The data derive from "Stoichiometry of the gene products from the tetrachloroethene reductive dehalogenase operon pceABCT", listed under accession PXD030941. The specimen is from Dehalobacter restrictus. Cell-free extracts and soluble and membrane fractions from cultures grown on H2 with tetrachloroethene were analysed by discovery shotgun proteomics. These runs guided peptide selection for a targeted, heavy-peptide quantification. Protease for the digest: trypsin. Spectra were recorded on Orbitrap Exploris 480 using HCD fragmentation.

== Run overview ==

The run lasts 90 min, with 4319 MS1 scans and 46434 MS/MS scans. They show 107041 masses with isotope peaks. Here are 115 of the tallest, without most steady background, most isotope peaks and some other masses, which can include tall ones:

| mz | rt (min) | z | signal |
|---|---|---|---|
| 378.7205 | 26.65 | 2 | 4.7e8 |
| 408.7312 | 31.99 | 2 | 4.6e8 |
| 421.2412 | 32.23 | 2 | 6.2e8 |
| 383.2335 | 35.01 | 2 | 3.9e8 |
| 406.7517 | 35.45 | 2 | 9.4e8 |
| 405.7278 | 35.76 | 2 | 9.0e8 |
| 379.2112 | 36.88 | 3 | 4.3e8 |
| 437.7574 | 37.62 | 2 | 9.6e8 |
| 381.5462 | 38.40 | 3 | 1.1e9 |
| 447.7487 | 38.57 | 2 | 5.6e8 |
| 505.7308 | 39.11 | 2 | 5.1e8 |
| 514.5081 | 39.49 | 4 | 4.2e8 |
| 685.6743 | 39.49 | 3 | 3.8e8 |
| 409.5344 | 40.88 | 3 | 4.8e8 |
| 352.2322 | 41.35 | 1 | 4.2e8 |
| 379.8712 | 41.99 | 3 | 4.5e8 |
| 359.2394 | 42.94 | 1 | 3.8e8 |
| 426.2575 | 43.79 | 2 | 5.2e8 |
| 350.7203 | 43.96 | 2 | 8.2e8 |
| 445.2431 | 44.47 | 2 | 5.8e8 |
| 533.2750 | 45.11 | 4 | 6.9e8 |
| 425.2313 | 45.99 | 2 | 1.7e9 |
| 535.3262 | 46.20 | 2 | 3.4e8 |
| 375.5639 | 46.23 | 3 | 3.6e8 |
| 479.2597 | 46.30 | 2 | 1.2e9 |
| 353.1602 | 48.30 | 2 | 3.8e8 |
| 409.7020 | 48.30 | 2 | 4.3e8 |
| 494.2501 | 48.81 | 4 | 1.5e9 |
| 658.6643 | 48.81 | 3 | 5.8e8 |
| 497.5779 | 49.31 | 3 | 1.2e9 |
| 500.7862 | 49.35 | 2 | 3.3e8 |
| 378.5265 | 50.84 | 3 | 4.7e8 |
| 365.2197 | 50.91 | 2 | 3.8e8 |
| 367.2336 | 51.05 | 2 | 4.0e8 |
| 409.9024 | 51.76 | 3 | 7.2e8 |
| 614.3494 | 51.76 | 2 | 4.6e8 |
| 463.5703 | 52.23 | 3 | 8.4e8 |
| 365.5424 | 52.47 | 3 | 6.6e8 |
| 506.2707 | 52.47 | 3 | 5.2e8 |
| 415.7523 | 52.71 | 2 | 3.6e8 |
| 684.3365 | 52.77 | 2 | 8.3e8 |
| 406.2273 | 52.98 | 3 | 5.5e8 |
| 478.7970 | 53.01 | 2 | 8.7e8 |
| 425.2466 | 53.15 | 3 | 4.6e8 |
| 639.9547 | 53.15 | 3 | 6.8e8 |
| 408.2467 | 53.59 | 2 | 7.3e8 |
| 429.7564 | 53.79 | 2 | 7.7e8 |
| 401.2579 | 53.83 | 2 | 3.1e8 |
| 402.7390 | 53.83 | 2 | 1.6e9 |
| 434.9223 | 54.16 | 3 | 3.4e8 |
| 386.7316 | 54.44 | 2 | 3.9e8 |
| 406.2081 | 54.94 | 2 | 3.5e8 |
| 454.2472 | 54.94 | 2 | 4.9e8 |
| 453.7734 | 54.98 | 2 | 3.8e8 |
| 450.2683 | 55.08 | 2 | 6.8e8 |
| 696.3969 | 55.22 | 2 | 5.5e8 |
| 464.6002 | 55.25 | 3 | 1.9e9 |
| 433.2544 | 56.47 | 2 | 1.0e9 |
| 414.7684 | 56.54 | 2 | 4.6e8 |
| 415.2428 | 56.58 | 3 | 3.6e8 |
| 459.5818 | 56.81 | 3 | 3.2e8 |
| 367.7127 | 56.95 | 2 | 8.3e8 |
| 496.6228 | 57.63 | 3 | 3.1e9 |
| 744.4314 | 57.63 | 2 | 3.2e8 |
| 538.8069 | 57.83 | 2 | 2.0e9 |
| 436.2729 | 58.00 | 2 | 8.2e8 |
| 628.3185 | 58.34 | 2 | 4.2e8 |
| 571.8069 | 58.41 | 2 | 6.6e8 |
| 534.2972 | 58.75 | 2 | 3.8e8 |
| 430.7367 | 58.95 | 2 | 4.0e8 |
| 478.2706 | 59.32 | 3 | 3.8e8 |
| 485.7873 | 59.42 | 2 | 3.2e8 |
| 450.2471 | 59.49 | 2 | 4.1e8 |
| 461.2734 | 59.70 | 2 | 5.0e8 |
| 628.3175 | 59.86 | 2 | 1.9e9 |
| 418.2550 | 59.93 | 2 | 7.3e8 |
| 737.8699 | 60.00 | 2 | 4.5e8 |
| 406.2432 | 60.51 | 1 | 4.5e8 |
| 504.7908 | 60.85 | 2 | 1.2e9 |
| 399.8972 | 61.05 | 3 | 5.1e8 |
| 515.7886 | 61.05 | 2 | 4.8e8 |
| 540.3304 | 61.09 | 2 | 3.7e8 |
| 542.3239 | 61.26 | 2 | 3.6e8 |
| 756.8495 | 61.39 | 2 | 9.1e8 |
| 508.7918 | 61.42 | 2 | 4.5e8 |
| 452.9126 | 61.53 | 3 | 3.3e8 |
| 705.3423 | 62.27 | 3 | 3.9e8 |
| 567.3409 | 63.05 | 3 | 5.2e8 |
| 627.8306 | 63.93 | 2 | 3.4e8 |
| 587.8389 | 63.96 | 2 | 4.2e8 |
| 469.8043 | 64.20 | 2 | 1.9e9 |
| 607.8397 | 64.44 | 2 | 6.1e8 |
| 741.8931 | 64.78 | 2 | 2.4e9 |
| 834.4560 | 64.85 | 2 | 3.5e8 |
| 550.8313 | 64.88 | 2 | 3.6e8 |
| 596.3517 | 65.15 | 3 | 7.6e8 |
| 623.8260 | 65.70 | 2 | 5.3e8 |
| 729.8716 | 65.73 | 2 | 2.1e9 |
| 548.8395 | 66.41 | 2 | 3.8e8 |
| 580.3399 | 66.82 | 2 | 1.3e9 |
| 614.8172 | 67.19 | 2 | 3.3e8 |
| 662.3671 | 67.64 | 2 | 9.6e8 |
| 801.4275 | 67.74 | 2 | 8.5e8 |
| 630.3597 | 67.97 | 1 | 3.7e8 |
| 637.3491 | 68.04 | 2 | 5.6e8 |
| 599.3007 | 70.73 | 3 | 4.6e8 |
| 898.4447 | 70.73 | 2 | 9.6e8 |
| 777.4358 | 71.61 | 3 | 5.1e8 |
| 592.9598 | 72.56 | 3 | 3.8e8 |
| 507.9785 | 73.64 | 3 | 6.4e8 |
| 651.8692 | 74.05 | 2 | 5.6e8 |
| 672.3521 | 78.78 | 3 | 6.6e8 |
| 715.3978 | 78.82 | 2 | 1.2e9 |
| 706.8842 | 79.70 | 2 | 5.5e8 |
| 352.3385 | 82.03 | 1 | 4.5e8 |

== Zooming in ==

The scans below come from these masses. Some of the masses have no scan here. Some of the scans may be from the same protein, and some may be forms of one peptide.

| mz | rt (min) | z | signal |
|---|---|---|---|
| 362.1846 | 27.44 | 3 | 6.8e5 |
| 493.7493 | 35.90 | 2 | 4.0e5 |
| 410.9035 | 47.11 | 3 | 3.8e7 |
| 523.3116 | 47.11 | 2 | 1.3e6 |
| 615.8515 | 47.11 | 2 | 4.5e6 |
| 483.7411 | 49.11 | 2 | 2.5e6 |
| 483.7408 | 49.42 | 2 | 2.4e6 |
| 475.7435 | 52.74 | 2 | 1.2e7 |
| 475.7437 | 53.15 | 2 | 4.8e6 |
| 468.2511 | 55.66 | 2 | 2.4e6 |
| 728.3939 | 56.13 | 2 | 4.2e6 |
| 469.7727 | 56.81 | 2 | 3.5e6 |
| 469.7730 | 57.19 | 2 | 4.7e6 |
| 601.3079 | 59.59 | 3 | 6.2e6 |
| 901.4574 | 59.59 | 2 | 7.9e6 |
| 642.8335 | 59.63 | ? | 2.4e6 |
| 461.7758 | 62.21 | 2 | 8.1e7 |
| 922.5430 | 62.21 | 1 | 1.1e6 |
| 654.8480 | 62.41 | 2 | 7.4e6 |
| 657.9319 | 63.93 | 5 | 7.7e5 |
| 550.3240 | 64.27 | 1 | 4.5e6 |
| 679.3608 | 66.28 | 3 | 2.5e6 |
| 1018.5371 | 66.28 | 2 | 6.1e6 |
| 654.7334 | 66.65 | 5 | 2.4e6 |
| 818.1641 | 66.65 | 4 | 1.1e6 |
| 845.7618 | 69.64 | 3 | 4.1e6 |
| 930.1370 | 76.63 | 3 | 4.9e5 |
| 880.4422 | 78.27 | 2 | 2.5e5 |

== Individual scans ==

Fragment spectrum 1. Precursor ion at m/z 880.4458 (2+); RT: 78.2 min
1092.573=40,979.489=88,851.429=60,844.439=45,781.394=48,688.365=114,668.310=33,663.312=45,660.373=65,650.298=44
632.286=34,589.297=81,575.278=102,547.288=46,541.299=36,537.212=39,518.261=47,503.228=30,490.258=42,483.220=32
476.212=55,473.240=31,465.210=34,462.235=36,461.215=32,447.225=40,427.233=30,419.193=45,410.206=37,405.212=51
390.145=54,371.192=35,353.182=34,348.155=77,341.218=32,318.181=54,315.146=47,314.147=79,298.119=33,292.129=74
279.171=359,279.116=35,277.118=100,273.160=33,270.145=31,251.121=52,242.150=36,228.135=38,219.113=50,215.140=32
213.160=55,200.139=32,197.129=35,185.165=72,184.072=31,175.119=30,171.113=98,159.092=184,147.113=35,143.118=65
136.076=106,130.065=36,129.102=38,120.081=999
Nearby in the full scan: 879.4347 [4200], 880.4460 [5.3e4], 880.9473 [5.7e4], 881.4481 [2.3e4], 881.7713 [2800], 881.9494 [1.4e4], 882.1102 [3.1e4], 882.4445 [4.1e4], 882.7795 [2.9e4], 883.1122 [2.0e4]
Top hit: VAFEAGIYQLGGSGMFL
Estimated probability: 90%
Fragment matches: immonium F at 120.081; immonium Y at 136.076; a(2) at 143.118; b(2) at 171.113; int AF at 219.113; int LGG at 228.135; int QL at 242.150; int MF-CO at 251.121; int FE at 277.118; int MF at 279.116; y(2) at 279.171; int YQ at 292.129; b(3) at 318.181; int AFE at 348.155; int EAGI at 371.192; int IYQ at 405.212; y(3) at 410.206; int AFEA at 419.193; b(4) at 447.225; int GIYQ at 462.235; b(5) at 518.261; a(6) at 547.288; b(6) at 575.278; y(7)-H2O at 650.298; a(7) at 660.373; y(7) at 668.310; b(7) at 688.365; y(8) at 781.394; b(8) at 851.429; b(9) at 979.489; b(10) at 1092.573

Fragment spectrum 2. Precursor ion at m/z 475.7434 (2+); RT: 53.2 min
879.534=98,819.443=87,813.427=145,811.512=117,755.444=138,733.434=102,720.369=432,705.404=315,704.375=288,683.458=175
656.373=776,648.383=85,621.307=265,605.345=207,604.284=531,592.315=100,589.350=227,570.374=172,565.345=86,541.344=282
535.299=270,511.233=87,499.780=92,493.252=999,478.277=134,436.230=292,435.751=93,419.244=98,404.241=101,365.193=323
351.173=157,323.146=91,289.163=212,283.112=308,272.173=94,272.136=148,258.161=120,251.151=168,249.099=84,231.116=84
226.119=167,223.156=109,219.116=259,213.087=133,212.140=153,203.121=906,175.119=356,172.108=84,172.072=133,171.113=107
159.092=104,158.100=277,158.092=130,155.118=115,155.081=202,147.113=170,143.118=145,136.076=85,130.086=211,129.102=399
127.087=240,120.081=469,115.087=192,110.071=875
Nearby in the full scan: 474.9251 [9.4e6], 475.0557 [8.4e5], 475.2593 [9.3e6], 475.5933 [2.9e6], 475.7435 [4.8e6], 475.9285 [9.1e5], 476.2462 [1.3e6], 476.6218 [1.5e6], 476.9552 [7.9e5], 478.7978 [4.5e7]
Top hit: MVDGIM(+15.99)IR
Estimated probability: 95%
Fragment matches: y(1)-NH3 at 158.092; y(1) at 175.119; a(2) at 203.121; b(2) at 231.116; y(5)-CH4SO at 541.344; y(5) at 605.345; y(6)-CH4SO at 656.373; y(6) at 720.369; y(7)-CH4SO at 755.444; y(7) at 819.443

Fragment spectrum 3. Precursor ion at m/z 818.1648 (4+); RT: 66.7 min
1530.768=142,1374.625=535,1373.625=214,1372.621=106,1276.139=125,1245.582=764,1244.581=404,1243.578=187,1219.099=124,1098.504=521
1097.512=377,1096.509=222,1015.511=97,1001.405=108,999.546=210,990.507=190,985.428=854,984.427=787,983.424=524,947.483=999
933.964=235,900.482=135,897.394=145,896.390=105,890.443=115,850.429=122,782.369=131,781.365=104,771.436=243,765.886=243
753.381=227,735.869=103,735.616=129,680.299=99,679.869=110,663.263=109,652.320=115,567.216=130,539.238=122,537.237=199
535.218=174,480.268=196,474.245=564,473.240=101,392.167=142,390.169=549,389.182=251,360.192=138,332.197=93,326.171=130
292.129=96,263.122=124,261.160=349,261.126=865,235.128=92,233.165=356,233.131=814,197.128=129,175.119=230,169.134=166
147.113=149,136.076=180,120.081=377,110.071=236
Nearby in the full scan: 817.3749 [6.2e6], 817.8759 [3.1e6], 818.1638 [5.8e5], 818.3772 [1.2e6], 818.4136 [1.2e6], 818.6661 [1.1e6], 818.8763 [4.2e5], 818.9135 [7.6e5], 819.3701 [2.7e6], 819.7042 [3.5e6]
Top hit: IFAPYQINDEVLGAAHPEAIVMHC(+57.02)LPAHR
Estimated probability: 90%
Fragment matches: immonium H at 110.071; immonium F at 120.081; immonium Y at 136.076; y(1) at 175.119; a(2) at 233.165; b(2) at 261.160; b(3) at 332.197; int PYQ at 389.182; y(4) at 480.268; y(6) at 753.381; y(13)++ at 765.886; y(7) at 890.443; y(17)++ at 933.964; y(18)++ at 990.507; y(22)++ at 1219.099; y(13) at 1530.768
Apparently also in the isolation window: M(+15.99)LEFISDEMQFAR (2+, m/z 816.87): b(2) at 261.126; b(3) at 390.169; b(4) at 537.237; y(5) at 652.320; y(6) at 781.365; y(7) at 896.390; y(8) at 983.424; y(9) at 1096.509; y(10) at 1243.578; y(11) at 1372.621

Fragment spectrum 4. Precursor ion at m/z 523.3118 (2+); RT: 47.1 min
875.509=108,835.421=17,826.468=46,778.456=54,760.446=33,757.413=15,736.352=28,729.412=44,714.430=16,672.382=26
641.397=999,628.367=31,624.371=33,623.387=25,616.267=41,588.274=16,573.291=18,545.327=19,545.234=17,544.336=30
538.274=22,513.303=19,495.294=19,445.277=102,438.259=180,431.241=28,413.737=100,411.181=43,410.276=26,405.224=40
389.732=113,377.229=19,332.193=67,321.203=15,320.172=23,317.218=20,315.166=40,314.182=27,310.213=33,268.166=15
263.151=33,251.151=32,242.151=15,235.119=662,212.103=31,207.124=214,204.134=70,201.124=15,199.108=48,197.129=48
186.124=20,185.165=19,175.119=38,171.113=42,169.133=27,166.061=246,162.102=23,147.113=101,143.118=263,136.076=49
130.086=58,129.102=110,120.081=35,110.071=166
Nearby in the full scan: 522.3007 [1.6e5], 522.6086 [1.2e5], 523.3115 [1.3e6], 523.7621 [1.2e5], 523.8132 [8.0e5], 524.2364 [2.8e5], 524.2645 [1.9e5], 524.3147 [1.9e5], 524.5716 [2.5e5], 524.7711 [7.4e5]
Top hit: GIPHPVLQGK
Estimated probability: 99%
Fragment matches: immonium H at 110.071; y(1)-H2O at 129.102; y(1)-NH3 at 130.086; a(2) at 143.118; y(1) at 147.113; int PV-CO at 169.133; b(2) at 171.113; y(2)-H2O at 186.124; int PV at 197.129; y(2) at 204.134; int PH-CO at 207.124; int PH at 235.119; int LQ at 242.151; b(3) at 268.166; int PVL at 310.213; y(3)-H2O at 314.182; y(3)-NH3 at 315.166; y(6)++ at 321.203; y(3) at 332.193; a(4) at 377.229; y(7)++ at 389.732; b(4) at 405.224; int PHPV at 431.241; y(8)++ at 438.259; y(4) at 445.277; int PVLQG at 495.294; y(6)-NH3 at 624.371; y(6) at 641.397; int PHPVLQ at 672.382; b(7) at 714.430; y(7) at 778.456; y(8) at 875.509

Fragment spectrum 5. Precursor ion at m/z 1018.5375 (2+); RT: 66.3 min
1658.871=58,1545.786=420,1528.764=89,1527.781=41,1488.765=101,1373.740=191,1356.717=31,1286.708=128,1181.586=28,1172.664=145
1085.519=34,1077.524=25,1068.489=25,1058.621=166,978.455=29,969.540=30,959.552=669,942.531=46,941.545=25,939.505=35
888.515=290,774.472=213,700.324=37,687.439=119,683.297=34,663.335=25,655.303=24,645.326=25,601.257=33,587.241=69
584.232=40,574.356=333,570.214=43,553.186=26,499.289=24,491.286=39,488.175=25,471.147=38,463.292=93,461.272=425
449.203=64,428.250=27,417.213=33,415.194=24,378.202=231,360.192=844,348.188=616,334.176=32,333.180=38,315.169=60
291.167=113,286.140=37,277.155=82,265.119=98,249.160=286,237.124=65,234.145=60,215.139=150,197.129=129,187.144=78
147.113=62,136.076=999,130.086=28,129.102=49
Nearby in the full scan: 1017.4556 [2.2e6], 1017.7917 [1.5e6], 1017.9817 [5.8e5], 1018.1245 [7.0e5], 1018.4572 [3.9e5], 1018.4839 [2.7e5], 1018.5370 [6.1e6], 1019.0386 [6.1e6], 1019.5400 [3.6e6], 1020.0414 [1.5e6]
Top hit: LTYIGDSNNVANSLLLGGSK
Estimated probability: 99%
Fragment matches: y(1)-H2O at 129.102; y(1)-NH3 at 130.086; immonium Y at 136.076; y(1) at 147.113; a(2) at 187.144; b(2)-H2O at 197.129; b(2) at 215.139; y(2) at 234.145; int TY-CO at 237.124; int YI-CO at 249.160; int TY at 265.119; int YI at 277.155; int IGD at 286.140; y(3) at 291.167; int NSL at 315.169; int YIG at 334.176; y(4) at 348.188; b(3)-H2O at 360.192; b(3) at 378.202; int SNNV at 415.194; int NSLL at 428.250; int YIGD at 449.203; y(5) at 461.272; a(4) at 463.292; b(4) at 491.286; y(6) at 574.356; b(6)-H2O at 645.326; b(6) at 663.335; y(7) at 687.439; y(8) at 774.472; y(9) at 888.515; y(10)-H2O at 941.545; y(10)-NH3 at 942.531; y(10) at 959.552; b(9) at 978.455; y(11) at 1058.621; b(10) at 1077.524; y(12) at 1172.664; y(13) at 1286.708; y(14)-NH3 at 1356.717; y(14) at 1373.740; y(15) at 1488.765; y(16)-H2O at 1527.781; y(16)-NH3 at 1528.764; y(16) at 1545.786; y(17) at 1658.871

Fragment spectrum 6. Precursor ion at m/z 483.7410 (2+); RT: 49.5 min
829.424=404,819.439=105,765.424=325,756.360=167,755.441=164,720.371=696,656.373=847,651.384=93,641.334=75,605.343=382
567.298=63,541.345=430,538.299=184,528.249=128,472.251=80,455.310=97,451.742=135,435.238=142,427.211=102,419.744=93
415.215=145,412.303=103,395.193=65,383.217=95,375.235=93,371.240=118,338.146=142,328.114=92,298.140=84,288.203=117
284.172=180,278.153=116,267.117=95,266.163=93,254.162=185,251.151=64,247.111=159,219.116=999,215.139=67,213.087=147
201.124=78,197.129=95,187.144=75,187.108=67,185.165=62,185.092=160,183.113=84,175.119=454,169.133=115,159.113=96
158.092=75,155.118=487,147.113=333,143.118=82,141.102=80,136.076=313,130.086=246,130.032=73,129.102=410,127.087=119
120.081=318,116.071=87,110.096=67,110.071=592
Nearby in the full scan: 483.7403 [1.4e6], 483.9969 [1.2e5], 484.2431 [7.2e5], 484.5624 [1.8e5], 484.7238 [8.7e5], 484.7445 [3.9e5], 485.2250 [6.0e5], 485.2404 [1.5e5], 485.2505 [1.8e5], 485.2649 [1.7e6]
Against scan 2, the neutral mass is about 16.00 Da heavier. Recurring here: that scan's y(1), y(5), y(6) and y(7). Shifted by that mass: scan 2's b(2) to 247.111.
Top hit: M(+15.99)VDGIM(+15.99)IR
Estimated probability: 99%
Fragment matches: y(1)-NH3 at 158.092; y(1) at 175.119; b(2)-CH4SO at 183.113; a(2) at 219.116; b(2) at 247.111; y(2) at 288.203; b(3)-CH4SO at 298.140; y(3)-CH4SO at 371.240; y(3) at 435.238; p-CH4SO++ at 451.742; y(5)-CH4SO at 541.345; y(5) at 605.343; y(6)-CH4SO at 656.373; y(6) at 720.371; y(7)-CH4SO at 755.441; y(7) at 819.439
Apparently also in the isolation window: DPDISYMK (2+, m/z 484.72): y(1) at 147.113; b(2) at 213.087; y(2) at 278.153; b(3) at 328.114; y(4) at 528.249; y(5) at 641.334; y(6) at 756.360

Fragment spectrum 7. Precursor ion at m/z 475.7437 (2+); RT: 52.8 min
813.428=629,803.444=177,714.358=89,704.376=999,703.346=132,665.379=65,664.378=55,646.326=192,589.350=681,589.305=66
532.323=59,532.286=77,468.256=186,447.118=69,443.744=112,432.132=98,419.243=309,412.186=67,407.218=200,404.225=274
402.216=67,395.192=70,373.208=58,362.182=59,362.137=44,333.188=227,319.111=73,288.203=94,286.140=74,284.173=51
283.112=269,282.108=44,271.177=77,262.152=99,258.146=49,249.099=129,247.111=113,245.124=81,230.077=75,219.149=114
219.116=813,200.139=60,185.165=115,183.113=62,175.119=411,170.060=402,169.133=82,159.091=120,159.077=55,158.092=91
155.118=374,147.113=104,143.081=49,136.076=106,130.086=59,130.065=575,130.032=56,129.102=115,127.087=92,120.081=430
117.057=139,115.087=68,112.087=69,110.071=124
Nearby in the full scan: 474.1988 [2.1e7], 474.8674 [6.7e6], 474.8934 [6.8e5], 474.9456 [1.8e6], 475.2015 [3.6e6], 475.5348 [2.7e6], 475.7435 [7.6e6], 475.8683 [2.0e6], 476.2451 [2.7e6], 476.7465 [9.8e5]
Compared with scan 6, the neutral mass is about 15.99 Da lighter. Shared peaks include scan 6's b(2), y(1) and y(2). Moved by the same mass: scan 6's y(3) to 419.243, y(5) to 589.350, y(6) to 704.376, y(7) to 803.444.
Top hit: M(+15.99)VDGIMIR
Estimated probability: 99%
Fragment matches: immonium R-NH3 at 112.087; y(1)-NH3 at 158.092; y(1) at 175.119; b(2)-CH4SO at 183.113; a(2) at 219.116; b(2) at 247.111; y(2)-NH3 at 271.177; int DGI at 286.140; y(2) at 288.203; b(3) at 362.137; y(3)-NH3 at 402.216; y(3) at 419.243; p-CH4SO++ at 443.744; y(4) at 532.323; y(5) at 589.350; y(6) at 704.376; y(7) at 803.444

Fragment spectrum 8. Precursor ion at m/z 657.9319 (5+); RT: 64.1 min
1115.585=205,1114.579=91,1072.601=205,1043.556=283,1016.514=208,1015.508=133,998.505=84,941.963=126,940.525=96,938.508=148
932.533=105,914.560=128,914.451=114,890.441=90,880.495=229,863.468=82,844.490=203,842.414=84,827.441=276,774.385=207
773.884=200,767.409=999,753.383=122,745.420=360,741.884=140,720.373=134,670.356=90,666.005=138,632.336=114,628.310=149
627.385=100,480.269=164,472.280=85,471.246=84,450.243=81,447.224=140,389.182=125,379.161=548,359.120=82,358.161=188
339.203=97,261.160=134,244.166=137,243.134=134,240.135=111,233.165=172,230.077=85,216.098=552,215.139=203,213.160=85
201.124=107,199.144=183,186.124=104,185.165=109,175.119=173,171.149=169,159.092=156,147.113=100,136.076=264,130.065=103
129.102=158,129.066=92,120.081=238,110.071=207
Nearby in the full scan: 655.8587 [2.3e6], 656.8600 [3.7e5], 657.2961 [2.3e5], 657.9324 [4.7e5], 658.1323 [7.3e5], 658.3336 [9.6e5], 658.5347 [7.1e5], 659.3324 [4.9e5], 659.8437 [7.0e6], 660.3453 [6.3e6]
Relative to scan 3, this peptide measures about 15.99 Da heavier. Recurring here: scan 3's b(2), y(1), y(4), y(6) and y(7). Moved by the same mass, divided by the ion's charge: scan 3's y(13)++ to 773.884, y(17)++ to 941.963, y(18)++ to 998.505.
Top hit: IFAPYQINDEVLGAAHPEAIVM(+15.99)HC(+57.02)LPAHR
Estimated probability: 90%
Fragment matches: immonium H at 110.071; immonium F at 120.081; immonium Y at 136.076; y(1) at 175.119; a(2) at 233.165; b(2) at 261.160; int NDE at 359.120; int PYQ at 389.182; y(4) at 480.269; y(17)+++ at 628.310; y(18)+++ at 666.005; b(6) at 720.373; y(13)-CH4SO++ at 741.884; y(6) at 753.383; y(13)++ at 773.884; y(13)++ isotope at 774.385; y(14)++ at 842.414; y(7) at 890.441; y(17)++ at 941.963; y(18)++ at 998.505
Apparently also in the isolation window: IEDLVLEQLSR (2+, m/z 657.87): b(2) at 243.134; b(3) at 358.161; b(4) at 471.246; y(5) at 632.336; y(6) at 745.420; y(7) at 844.490; y(9) at 1072.601

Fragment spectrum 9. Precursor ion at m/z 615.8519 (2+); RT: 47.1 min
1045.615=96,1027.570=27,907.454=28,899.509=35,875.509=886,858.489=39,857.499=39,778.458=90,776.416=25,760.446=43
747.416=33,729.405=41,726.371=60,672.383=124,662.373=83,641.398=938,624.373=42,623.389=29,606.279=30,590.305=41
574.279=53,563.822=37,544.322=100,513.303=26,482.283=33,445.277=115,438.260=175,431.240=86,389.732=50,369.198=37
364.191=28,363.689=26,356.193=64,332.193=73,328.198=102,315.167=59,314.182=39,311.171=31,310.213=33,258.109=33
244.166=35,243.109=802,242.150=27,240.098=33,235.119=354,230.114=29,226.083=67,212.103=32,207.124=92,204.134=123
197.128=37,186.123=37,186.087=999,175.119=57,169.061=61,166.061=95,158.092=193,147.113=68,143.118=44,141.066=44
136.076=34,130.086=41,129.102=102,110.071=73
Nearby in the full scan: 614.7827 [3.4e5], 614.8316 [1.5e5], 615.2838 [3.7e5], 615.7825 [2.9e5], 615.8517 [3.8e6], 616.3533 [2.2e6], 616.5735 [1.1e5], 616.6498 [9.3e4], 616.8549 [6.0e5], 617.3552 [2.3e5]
Relative to scan 4, the neutral mass is about 185.08 Da heavier. The two peak together, so the shorter may have broken off the longer in the ion source. Shared peaks include that scan's y(2), y(3), y(4), y(6), y(7), y(7)++, y(8) and y(8)++. Shifted by that mass: that scan's b(2) to 356.193 (b(4) here), b(4) to 590.305 (b(6) here), b(7) to 899.509 (b(9) here).
Top hit: NAGIPHPVLQGK
Estimated probability: 99%
Fragment matches: immonium H at 110.071; y(1)-H2O at 129.102; y(1)-NH3 at 130.086; y(1) at 147.113; a(2) at 158.092; b(2)-NH3 at 169.061; b(2) at 186.087; y(2)-H2O at 186.123; int PV at 197.128; y(2) at 204.134; int PH-CO at 207.124; b(3)-NH3 at 226.083; int PH at 235.119; int LQ at 242.150; b(3) at 243.109; int PVL at 310.213; y(3)-H2O at 314.182; y(3)-NH3 at 315.167; a(4) at 328.198; y(3) at 332.193; b(4) at 356.193; y(7)++ at 389.732; int PHPV at 431.240; y(8)++ at 438.260; y(4) at 445.277; int PHPVL at 544.322; b(6) at 590.305; y(6)-NH3 at 624.373; y(6) at 641.398; int PHPVLQ at 672.383; y(7) at 778.458; y(8)-NH3 at 858.489; y(8) at 875.509; b(9) at 899.509; b(10) at 1027.570; y(10) at 1045.615

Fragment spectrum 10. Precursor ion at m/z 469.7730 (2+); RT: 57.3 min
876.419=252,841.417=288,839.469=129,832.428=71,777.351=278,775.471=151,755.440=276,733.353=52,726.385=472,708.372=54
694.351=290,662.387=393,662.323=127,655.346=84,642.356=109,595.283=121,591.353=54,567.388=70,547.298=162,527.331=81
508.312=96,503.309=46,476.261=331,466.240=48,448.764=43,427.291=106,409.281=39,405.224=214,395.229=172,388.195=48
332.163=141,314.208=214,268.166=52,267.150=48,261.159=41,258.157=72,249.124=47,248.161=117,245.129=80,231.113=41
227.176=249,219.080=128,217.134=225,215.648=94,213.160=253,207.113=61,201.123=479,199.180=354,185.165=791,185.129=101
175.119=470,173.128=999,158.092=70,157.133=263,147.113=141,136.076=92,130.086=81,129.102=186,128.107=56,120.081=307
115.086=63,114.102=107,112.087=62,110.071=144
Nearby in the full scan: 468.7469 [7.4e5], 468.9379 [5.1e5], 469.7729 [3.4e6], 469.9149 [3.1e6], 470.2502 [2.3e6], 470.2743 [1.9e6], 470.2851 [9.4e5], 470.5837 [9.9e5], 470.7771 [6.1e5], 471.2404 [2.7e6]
Top hit: VLAM(+15.99)IFTK
Estimated probability: 99%
Fragment matches: immonium F at 120.081; y(1)-H2O at 129.102; y(1)-NH3 at 130.086; y(1) at 147.113; a(2) at 185.165; b(2) at 213.160; y(2) at 248.161; int LAM(+15.99) at 332.163; y(3) at 395.229; y(4) at 508.312; y(5)-CH4SO at 591.353; y(5) at 655.346; y(6)-CH4SO at 662.387; y(6)-H2O at 708.372; y(6) at 726.385; y(7)-CH4SO at 775.471; y(7) at 839.469

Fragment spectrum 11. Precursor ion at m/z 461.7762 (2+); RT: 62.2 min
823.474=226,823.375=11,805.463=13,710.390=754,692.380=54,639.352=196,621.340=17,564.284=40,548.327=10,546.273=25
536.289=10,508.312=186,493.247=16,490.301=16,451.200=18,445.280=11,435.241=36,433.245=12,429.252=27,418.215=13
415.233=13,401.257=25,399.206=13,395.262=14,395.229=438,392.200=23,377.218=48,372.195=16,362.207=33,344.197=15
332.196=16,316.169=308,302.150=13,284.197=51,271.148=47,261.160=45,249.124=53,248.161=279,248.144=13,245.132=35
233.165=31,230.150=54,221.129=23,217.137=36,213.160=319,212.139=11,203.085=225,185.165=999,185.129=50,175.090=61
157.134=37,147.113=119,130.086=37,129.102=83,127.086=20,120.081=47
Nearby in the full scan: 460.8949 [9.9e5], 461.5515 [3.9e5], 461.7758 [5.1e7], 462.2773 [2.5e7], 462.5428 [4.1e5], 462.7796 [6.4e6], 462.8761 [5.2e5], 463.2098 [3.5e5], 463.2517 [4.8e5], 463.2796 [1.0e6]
Relative to scan 10, this peptide measures about 15.99 Da lighter. Recurring here: scan 10's b(2), y(1), y(2), y(3) and y(4). Moved by the same mass: that scan's y(5) to 639.352, y(6) to 710.390, y(7) to 823.474.
Top hit: VLAMIFTK
Estimated probability: 99%
Fragment matches: immonium F at 120.081; y(1)-H2O at 129.102; y(1)-NH3 at 130.086; y(1) at 147.113; int LA-CO at 157.134; int AM-CO at 175.090; int LA at 185.129; a(2) at 185.165; int AM at 203.085; b(2) at 213.160; int MI-CO at 217.137; int FT-CO at 221.129; y(2)-H2O at 230.150; int IF-CO at 233.165; int MI at 245.132; y(2) at 248.161; int FT at 249.124; int IF at 261.160; b(3) at 284.197; int LAM at 316.169; int IFT-H2O at 344.197; int IFT at 362.207; y(3)-H2O at 377.218; int MIF at 392.200; y(3) at 395.229; b(4) at 415.233; int LAMI at 429.252; y(4)-H2O at 490.301; int MIFT at 493.247; y(4) at 508.312; y(5)-H2O at 621.340; y(5) at 639.352; y(6)-H2O at 692.380; y(6) at 710.390; y(7)-H2O at 805.463; y(7) at 823.474

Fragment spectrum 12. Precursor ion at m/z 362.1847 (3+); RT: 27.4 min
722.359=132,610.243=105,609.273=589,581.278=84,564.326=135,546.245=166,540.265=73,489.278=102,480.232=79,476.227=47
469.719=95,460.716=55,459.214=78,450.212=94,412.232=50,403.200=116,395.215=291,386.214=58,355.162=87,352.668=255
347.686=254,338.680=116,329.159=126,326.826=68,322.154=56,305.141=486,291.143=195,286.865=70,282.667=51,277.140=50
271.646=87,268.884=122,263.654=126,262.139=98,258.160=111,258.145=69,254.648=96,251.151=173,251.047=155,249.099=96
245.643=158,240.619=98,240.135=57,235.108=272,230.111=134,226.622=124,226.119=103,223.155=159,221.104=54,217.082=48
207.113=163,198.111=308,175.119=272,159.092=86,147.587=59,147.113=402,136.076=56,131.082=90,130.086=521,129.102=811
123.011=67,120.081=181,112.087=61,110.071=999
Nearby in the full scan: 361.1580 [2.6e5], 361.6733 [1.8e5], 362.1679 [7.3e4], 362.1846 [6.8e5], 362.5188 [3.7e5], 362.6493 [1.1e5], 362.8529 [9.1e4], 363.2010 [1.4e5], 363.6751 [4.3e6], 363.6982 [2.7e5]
Top hit: HRGEEITDK
Estimated probability: 99%
Fragment matches: immonium H at 110.071; immonium R-NH3 at 112.087; y(1)-H2O at 129.102; y(1)-NH3 at 130.086; y(1) at 147.113; b(2)++ at 147.587; b(4)++ at 240.619; y(2) at 262.139; b(2)-NH3 at 277.140; b(5)++ at 305.141; b(7)-H2O++ at 403.200; b(8)-H2O++ at 460.716; b(8)++ at 469.719; b(4) at 480.232; a(5) at 581.278; b(5) at 609.273; b(6) at 722.359

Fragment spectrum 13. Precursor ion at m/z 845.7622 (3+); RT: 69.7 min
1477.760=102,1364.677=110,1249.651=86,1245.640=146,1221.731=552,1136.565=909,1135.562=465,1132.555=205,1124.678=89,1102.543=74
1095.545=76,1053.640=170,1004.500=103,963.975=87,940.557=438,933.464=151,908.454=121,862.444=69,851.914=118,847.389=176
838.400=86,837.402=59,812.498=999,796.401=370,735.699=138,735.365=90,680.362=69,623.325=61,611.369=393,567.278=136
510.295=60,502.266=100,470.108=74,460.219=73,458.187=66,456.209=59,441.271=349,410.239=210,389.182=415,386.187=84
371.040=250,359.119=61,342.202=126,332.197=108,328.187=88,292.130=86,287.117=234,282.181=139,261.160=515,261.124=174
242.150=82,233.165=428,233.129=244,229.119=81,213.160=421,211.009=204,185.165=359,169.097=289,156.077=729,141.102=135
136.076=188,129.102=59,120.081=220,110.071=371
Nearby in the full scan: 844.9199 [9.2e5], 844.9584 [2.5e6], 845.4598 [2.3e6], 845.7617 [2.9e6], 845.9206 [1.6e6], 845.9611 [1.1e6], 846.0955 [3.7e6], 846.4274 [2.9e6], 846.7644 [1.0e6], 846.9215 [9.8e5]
Relative to scan 3, this peptide measures about 734.37 Da lighter. Shared peaks include that scan's b(2) and b(3). Moved by the same mass, divided by the ion's charge: scan 3's y(7) to 156.077 (y(1) here), y(13) to 796.401 (y(7) here), y(18)++ to 623.325 (y(12)++ here), y(22)++ to 851.914 (y(16)++ here).
Top hit: IFAPYQINDEVLGAAHPEAIVMH
Estimated probability: 99%
Fragment matches: immonium H at 110.071; immonium F at 120.081; immonium Y at 136.076; y(1) at 156.077; a(2) at 233.165; int LGA at 242.150; b(2) at 261.160; y(2) at 287.117; b(3) at 332.197; int EVL at 342.202; int NDE at 359.119; y(3) at 386.187; int PYQ at 389.182; int NDEV at 458.187; int APYQ at 460.219; int PYQI at 502.266; int PEAIV at 510.295; y(12)++ at 623.325; y(20)+++ at 735.365; y(20)+++ isotope at 735.699; y(7) at 796.401; y(16)++ at 851.914; y(17)++ at 908.454; y(8) at 933.464; y(18)-NH3++ at 963.975; y(9) at 1004.500; y(20)++ at 1102.543; y(11) at 1132.555; y(12) at 1245.640

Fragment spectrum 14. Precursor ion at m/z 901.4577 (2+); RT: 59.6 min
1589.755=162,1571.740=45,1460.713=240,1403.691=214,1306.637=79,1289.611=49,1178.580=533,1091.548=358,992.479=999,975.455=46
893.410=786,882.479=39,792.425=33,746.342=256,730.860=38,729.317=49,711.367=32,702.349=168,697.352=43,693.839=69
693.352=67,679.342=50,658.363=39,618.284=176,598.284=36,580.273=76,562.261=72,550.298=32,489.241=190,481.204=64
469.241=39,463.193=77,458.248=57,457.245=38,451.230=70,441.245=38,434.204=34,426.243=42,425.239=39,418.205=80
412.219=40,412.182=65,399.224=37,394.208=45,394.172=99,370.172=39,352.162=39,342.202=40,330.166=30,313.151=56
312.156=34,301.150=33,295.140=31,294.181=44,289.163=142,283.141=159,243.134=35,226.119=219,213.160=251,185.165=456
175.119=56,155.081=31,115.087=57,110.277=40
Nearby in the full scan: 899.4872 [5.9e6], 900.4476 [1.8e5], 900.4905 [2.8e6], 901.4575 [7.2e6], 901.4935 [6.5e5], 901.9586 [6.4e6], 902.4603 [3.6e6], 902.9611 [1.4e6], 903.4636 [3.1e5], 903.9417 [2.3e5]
Top hit: VIEGPQSVVFQEAENR
Estimated probability: 99%
Fragment matches: int GP at 155.081; y(1) at 175.119; a(2) at 185.165; b(2) at 213.160; int PQ at 226.119; int IE at 243.134; int GPQ at 283.141; y(2) at 289.163; int PQS-H2O at 295.140; int PQS at 313.151; b(3) at 342.202; int GPQS at 370.172; b(4) at 399.224; int EGPQ at 412.182; int PQSV at 412.219; y(3) at 418.205; y(4) at 489.241; y(5) at 618.284; b(7)-H2O at 693.352; y(12)-NH3++ at 693.839; y(12)++ at 702.349; b(7) at 711.367; y(6)-NH3 at 729.317; y(13)++ at 730.860; y(6) at 746.342; b(8)-H2O at 792.425; y(7) at 893.410; y(8)-NH3 at 975.455; y(8) at 992.479; y(9) at 1091.548; y(10) at 1178.580; y(11)-NH3 at 1289.611; y(11) at 1306.637; y(12) at 1403.691; y(13) at 1460.713; y(14)-H2O at 1571.740; y(14) at 1589.755

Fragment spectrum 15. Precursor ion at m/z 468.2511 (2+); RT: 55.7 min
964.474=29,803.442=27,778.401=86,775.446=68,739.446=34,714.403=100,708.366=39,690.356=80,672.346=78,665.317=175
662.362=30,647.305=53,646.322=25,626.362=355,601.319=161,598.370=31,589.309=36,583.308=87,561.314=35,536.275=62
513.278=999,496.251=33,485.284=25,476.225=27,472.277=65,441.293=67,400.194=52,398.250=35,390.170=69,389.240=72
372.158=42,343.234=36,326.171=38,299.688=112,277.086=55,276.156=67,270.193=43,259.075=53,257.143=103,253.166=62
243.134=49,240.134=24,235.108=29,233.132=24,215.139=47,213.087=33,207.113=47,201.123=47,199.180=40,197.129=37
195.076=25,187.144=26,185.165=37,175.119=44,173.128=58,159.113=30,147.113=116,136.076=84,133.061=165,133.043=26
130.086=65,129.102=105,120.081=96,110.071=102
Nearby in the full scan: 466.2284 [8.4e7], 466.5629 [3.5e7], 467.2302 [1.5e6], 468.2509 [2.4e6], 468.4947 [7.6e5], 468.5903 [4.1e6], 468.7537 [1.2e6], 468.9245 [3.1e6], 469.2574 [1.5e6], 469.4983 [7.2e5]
Top hit: GRDFITLN
Estimated probability: 55%
Lower-ranked matches: none of these [45%]
Fragment matches: immonium F at 120.081; y(1) at 133.061; b(4) at 476.225; a(5) at 561.314; b(5) at 589.309; a(6) at 662.362; b(6)-H2O at 672.346; b(6) at 690.356; a(7) at 775.446; b(7) at 803.442

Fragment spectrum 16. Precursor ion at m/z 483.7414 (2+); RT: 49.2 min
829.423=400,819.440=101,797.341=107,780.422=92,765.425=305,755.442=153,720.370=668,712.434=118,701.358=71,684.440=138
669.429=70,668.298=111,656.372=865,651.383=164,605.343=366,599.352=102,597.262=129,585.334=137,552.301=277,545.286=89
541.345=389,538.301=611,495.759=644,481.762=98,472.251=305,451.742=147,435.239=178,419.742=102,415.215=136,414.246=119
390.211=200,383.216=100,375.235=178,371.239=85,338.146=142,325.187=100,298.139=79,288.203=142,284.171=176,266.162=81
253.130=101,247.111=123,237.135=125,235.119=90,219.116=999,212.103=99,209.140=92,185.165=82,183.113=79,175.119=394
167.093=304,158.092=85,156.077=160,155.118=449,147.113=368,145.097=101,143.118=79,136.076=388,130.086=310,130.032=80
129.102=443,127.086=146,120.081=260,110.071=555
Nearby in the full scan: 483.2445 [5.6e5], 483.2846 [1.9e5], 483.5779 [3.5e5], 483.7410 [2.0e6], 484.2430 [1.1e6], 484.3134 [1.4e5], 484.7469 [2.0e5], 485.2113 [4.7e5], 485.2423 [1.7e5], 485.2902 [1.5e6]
The same precursor as scan 6 and at about the same time. Shared peaks include scan 6's b(2), y(1), y(2), y(3), y(5), y(6) and y(7).
Top hit: M(+15.99)VDGIM(+15.99)IR
Estimated probability: 99%
Fragment matches: y(1)-NH3 at 158.092; y(1) at 175.119; b(2)-CH4SO at 183.113; a(2) at 219.116; b(2) at 247.111; y(2) at 288.203; b(3)-CH4SO at 298.139; y(3)-CH4SO at 371.239; y(3) at 435.239; p-CH4SO++ at 451.742; y(5)-CH4SO at 541.345; y(5) at 605.343; y(6)-CH4SO at 656.372; y(6) at 720.370; y(7)-CH4SO at 755.442; y(7) at 819.440
Apparently also in the isolation window: HVSESGAELYSIR (3+, m/z 483.24): b(2) at 237.135; y(3) at 375.235; y(4) at 538.301; b(6) at 597.262; y(5) at 651.383; b(7) at 668.298; y(6) at 780.422; b(8) at 797.341

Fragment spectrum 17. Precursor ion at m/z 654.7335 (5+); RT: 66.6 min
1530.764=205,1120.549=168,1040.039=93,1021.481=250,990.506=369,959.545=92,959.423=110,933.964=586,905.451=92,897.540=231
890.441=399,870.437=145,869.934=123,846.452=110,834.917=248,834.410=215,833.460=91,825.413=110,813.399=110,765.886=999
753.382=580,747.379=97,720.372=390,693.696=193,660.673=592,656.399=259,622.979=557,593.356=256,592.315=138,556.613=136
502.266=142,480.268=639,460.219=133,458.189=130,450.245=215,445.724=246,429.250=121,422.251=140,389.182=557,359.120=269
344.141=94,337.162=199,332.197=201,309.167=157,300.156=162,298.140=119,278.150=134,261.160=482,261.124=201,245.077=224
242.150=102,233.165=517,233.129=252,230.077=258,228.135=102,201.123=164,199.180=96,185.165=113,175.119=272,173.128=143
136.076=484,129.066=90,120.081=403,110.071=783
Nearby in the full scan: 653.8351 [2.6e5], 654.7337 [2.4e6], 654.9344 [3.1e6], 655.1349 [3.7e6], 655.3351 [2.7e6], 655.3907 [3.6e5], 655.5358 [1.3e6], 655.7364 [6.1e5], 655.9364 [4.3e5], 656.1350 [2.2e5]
Same neutral mass as scan 3, in a different charge state and at about the same time. The peaks in common include scan 3's y(1), y(4), y(6), y(7), y(13), y(13)++, y(17)++ and y(18)++.
Top hit: IFAPYQINDEVLGAAHPEAIVMHC(+57.02)LPAHR
Estimated probability: 99%
Fragment matches: immonium H at 110.071; immonium F at 120.081; int GA at 129.066; immonium Y at 136.076; y(1) at 175.119; int IN at 228.135; int ND at 230.077; int PY-CO at 233.129; a(2) at 233.165; int QI at 242.150; int DE at 245.077; int PY at 261.124; b(2) at 261.160; int PEA at 298.140; b(3) at 332.197; int GAAH at 337.162; int NDE at 359.120; int PYQ at 389.182; b(4) at 429.250; y(7)++ at 445.724; int NDEV at 458.189; int APYQ at 460.219; y(4) at 480.268; int PYQI at 502.266; y(14)+++ at 556.613; b(5) at 592.315; y(5) at 593.356; y(17)+++ at 622.979; y(18)+++ at 660.673; y(19)+++ at 693.696; b(6) at 720.372; y(6) at 753.382; y(13)++ at 765.886; y(14)-H2O++ at 825.413; b(7) at 833.460; y(14)++ at 834.410; y(14)++ isotope at 834.917; y(15)++ at 869.934; b(16)++ at 870.437; y(7) at 890.441; y(16)++ at 905.451; y(17)++ at 933.964; y(18)++ at 990.506; y(8) at 1021.481; y(19)++ at 1040.039; y(9) at 1120.549; y(13) at 1530.764

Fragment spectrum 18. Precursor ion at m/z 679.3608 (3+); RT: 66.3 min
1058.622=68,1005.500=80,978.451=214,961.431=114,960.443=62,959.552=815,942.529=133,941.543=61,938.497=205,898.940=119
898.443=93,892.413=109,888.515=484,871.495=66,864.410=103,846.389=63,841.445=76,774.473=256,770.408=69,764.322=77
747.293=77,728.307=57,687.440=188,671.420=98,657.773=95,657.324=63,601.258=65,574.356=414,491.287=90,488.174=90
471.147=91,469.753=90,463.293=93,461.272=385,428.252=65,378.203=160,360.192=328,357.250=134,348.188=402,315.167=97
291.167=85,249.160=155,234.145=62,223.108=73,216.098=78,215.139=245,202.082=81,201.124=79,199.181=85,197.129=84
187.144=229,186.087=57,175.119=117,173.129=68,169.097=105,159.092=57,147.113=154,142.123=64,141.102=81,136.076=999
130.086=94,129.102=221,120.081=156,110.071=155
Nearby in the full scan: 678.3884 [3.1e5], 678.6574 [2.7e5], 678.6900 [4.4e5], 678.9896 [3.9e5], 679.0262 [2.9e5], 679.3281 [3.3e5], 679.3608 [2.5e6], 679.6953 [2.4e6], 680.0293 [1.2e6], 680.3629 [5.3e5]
The same neutral mass as scan 5, in a different charge state and at about the same time. Recurring here: scan 5's y(4), y(5), y(6), y(7), y(8), y(9), y(10) and y(11).
Top hit: LTYIGDSNNVANSLLLGGSK
Estimated probability: 99%
Fragment matches: y(1)-H2O at 129.102; y(1)-NH3 at 130.086; immonium Y at 136.076; y(1) at 147.113; int SL-CO at 173.129; int AN at 186.087; a(2) at 187.144; b(2)-H2O at 197.129; int SL at 201.124; int SN at 202.082; b(2) at 215.139; y(2) at 234.145; y(3) at 291.167; int NSL at 315.167; y(4) at 348.188; b(3)-H2O at 360.192; b(3) at 378.203; int NSLL at 428.252; y(5) at 461.272; a(4) at 463.293; b(4) at 491.287; y(6) at 574.356; y(7) at 687.440; y(8) at 774.473; b(8) at 864.410; y(9)-NH3 at 871.495; y(9) at 888.515; y(10)-H2O at 941.543; y(10)-NH3 at 942.529; y(10) at 959.552; b(9)-H2O at 960.443; b(9)-NH3 at 961.431; b(9) at 978.451; y(11) at 1058.622

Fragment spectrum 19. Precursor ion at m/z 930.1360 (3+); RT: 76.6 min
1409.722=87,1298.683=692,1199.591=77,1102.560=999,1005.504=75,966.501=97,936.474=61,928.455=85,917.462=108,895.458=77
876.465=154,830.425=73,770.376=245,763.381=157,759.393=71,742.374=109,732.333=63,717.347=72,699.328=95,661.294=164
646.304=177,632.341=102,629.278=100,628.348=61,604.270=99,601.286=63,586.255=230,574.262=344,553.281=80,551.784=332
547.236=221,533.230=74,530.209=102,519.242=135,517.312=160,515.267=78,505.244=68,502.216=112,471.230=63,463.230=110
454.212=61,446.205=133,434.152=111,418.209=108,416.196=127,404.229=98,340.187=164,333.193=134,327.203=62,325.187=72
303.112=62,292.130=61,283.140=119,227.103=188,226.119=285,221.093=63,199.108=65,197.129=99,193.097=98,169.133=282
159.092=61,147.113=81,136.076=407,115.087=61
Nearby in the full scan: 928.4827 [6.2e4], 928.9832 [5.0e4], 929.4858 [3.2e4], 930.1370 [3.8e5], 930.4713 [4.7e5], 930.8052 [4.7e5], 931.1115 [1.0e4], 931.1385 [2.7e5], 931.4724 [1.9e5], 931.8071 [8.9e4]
Top hit: MGMNIVIASPQGYQPVPEIMDLAWK
Estimated probability: 99%
Fragment matches: immonium Y at 136.076; y(1) at 147.113; immonium W at 159.092; int PV-CO at 169.133; int GY-CO at 193.097; int PV at 197.129; int PE-CO at 199.108; int GY at 221.093; int PQ at 226.119; int PE at 227.103; int PQG at 283.140; int YQ at 292.130; int GMN at 303.112; int QPV at 325.187; int NIV at 327.203; y(2) at 333.193; int PEI at 340.187; y(3) at 404.229; int GMNI at 416.196; b(4) at 434.152; int PQGY at 446.205; int PEIM at 471.230; y(4) at 517.312; a(5) at 519.242; b(5)-NH3 at 530.209; b(5) at 547.236; y(9)++ at 551.784; int PQGYQ at 574.262; int PEIMD at 586.255; b(6)-NH3 at 629.278; y(5) at 632.341; b(6) at 646.304; b(7) at 759.393; y(6) at 763.381; b(8) at 830.425; y(7) at 876.465; b(9) at 917.462; y(16)++ at 936.474; y(8) at 1005.504; y(9) at 1102.560; b(12) at 1199.591; y(11) at 1298.683; y(12)-NH3 at 1409.722

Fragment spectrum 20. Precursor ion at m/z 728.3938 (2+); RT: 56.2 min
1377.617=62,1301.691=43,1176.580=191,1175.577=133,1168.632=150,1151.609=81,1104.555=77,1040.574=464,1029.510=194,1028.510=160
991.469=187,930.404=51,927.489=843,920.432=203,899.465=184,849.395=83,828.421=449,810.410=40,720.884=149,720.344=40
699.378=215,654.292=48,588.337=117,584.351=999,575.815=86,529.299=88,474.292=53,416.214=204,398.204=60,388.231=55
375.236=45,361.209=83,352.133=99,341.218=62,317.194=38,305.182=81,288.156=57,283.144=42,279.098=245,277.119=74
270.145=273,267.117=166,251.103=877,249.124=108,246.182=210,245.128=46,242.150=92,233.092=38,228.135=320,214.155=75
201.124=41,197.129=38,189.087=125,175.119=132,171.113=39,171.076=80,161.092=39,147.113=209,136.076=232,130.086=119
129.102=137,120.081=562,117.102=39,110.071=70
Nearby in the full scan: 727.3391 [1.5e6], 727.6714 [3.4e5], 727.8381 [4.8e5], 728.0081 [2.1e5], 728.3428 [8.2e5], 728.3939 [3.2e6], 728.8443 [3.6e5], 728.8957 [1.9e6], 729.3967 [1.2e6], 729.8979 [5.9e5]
Top hit: STVQIVEDPVAAAR
Estimated probability: 99%
Fragment matches: a(2) at 161.092; b(2)-H2O at 171.076; int VA at 171.113; y(1) at 175.119; b(2) at 189.087; int PV at 197.129; int TV at 201.124; int QI-CO at 214.155; int VQ at 228.135; int QI at 242.150; b(3)-H2O at 270.145; b(3) at 288.156; y(3) at 317.194; int VQI at 341.218; y(4) at 388.231; b(4)-H2O at 398.204; b(4) at 416.214; b(5) at 529.299; y(11)-H2O++ at 575.815; y(6) at 584.351; y(7) at 699.378; y(8)-H2O at 810.410; y(8) at 828.421; y(9) at 927.489; y(10) at 1040.574; y(11)-NH3 at 1151.609; y(11) at 1168.632

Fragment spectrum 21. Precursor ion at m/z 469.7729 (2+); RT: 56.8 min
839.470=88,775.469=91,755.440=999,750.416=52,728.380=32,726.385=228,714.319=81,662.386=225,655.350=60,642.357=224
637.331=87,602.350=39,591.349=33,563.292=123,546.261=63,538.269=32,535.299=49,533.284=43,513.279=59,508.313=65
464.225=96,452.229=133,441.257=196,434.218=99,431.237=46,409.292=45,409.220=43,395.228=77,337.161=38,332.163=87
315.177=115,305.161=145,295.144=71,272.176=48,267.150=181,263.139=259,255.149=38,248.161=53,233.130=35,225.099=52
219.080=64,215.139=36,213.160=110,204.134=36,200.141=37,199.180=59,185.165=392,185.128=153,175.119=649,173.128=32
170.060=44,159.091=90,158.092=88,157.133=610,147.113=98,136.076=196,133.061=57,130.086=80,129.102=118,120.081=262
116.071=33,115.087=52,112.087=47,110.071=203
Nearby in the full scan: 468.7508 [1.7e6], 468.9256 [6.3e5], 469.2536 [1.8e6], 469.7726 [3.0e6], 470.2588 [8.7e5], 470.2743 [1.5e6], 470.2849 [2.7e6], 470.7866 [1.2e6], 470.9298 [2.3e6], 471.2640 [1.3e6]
Same precursor as scan 10. Shared peaks include that scan's b(2), y(1), y(2), y(3), y(4), y(5), y(6) and y(7).
Top hit: VLAM(+15.99)IFTK
Estimated probability: 99%
Fragment matches: immonium F at 120.081; y(1)-H2O at 129.102; y(1)-NH3 at 130.086; y(1) at 147.113; a(2) at 185.165; b(2) at 213.160; y(2) at 248.161; int LAM(+15.99) at 332.163; y(3) at 395.228; b(4) at 431.237; y(4) at 508.313; y(5)-CH4SO at 591.349; y(5) at 655.350; y(6)-CH4SO at 662.386; y(6) at 726.385; y(7)-CH4SO at 775.469; y(7) at 839.470

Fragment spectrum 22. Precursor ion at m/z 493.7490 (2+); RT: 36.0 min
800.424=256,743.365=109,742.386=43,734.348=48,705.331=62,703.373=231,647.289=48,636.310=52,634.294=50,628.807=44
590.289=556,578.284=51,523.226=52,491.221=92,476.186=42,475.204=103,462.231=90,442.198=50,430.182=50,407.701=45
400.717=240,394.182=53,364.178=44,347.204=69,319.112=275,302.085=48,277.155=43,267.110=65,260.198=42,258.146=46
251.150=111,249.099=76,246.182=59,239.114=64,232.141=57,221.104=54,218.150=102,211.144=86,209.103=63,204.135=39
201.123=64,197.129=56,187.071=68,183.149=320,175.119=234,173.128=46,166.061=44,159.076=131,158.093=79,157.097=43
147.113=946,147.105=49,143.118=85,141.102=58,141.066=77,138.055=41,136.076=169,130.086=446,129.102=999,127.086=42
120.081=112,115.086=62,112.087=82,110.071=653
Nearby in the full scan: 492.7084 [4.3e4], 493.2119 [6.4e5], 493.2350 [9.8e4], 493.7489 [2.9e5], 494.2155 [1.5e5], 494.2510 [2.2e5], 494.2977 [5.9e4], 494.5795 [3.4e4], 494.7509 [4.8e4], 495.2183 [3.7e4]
Top hit: GEPIQDTAR
Estimated probability: 95%
Fragment matches: immonium R-NH3 at 112.087; y(1)-NH3 at 158.093; a(2) at 159.076; y(1) at 175.119; b(2) at 187.071; y(3) at 347.204; y(7)++ at 400.717; y(4) at 462.231; y(5) at 590.289; y(6) at 703.373; y(7) at 800.424

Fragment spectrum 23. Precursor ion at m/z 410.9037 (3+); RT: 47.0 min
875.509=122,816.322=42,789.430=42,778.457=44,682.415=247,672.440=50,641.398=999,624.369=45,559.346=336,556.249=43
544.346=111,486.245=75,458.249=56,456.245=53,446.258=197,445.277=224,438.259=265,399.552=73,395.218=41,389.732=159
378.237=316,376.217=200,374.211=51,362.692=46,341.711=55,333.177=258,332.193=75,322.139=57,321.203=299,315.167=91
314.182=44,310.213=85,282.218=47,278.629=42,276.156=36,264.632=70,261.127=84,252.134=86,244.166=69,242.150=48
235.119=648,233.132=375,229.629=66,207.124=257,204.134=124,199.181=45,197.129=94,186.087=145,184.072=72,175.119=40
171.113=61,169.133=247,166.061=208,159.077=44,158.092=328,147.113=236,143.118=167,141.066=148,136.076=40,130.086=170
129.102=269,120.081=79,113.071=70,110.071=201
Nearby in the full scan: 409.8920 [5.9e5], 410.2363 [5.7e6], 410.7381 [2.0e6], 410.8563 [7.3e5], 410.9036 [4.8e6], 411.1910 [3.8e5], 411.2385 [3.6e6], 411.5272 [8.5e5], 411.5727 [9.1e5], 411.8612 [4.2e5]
Same neutral mass as scan 9, in a different charge state and at about the same time. The peaks in common include scan 9's y(2), y(3), y(4), y(6), y(7), y(7)++, y(8) and y(8)++.
Top hit: NAGIPHPVLQGK
Estimated probability: 99%
Fragment matches: immonium H at 110.071; y(1)-H2O at 129.102; y(1)-NH3 at 130.086; y(1) at 147.113; a(2) at 158.092; b(2) at 186.087; y(2) at 204.134; int AGI at 242.150; int PVL at 310.213; y(3)-H2O at 314.182; y(3)-NH3 at 315.167; y(6)++ at 321.203; y(3) at 332.193; y(7)++ at 389.732; y(8)++ at 438.259; y(4) at 445.277; y(5) at 544.346; y(6)-NH3 at 624.369; y(6) at 641.398; y(7) at 778.457; y(8) at 875.509

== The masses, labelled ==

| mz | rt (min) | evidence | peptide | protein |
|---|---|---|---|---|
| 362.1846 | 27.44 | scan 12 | HRGEEITDK | argF |
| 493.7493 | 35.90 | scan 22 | GEPIQDTAR | argF |
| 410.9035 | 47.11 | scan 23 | NAGIPHPVLQGK | argF |
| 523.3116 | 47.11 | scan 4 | GIPHPVLQGK | argF |
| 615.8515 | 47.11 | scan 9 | NAGIPHPVLQGK | argF |
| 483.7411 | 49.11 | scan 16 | M(+15.99)VDGIM(+15.99)IR | argF |
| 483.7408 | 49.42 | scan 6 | M(+15.99)VDGIM(+15.99)IR | argF |
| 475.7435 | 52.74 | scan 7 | M(+15.99)VDGIMIR | argF |
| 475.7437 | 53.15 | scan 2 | MVDGIM(+15.99)IR | argF |
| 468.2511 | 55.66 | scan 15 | GRDFITLN (uncertain) | argF, if the peptide is right |
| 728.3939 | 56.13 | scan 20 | STVQIVEDPVAAAR | argF |
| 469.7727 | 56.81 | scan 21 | VLAM(+15.99)IFTK | argF |
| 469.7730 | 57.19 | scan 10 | VLAM(+15.99)IFTK | argF |
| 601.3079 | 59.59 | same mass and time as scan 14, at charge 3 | VIEGPQSVVFQEAENR | argF |
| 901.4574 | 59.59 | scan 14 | VIEGPQSVVFQEAENR | argF |
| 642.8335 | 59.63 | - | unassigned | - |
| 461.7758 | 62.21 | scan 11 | VLAMIFTK | argF |
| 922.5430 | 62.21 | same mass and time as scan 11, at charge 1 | VLAMIFTK | argF |
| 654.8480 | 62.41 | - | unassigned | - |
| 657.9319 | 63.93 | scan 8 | IFAPYQINDEVLGAAHPEAIVM(+15.99)HC(+57.02)LPAHR | argF |
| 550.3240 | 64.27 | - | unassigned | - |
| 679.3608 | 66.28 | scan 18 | LTYIGDSNNVANSLLLGGSK | argF |
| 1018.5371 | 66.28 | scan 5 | LTYIGDSNNVANSLLLGGSK | argF |
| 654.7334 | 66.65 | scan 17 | IFAPYQINDEVLGAAHPEAIVMHC(+57.02)LPAHR | argF |
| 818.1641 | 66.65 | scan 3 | IFAPYQINDEVLGAAHPEAIVMHC(+57.02)LPAHR | argF |
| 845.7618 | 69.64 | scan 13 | IFAPYQINDEVLGAAHPEAIVMH | argF |
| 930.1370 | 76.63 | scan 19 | MGMNIVIASPQGYQPVPEIMDLAWK | argF |
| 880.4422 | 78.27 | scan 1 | VAFEAGIYQLGGSGMFL | argF |

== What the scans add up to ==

- Scans 1, 2, 3, 4, 5, 6, 7, 8, 9, 10, 11, 12, 13, 14, 16, 17, 18, 19, 20, 21, 22 and 23: 13 peptides of Ornithine carbamoyltransferase (argF, A0A857DND0). These scans cover residues 40-59, 66-82, 92-100, 105-112, 162-206, 213-226 and 251-302 of its 314 residues. Scan 15 may belong here too.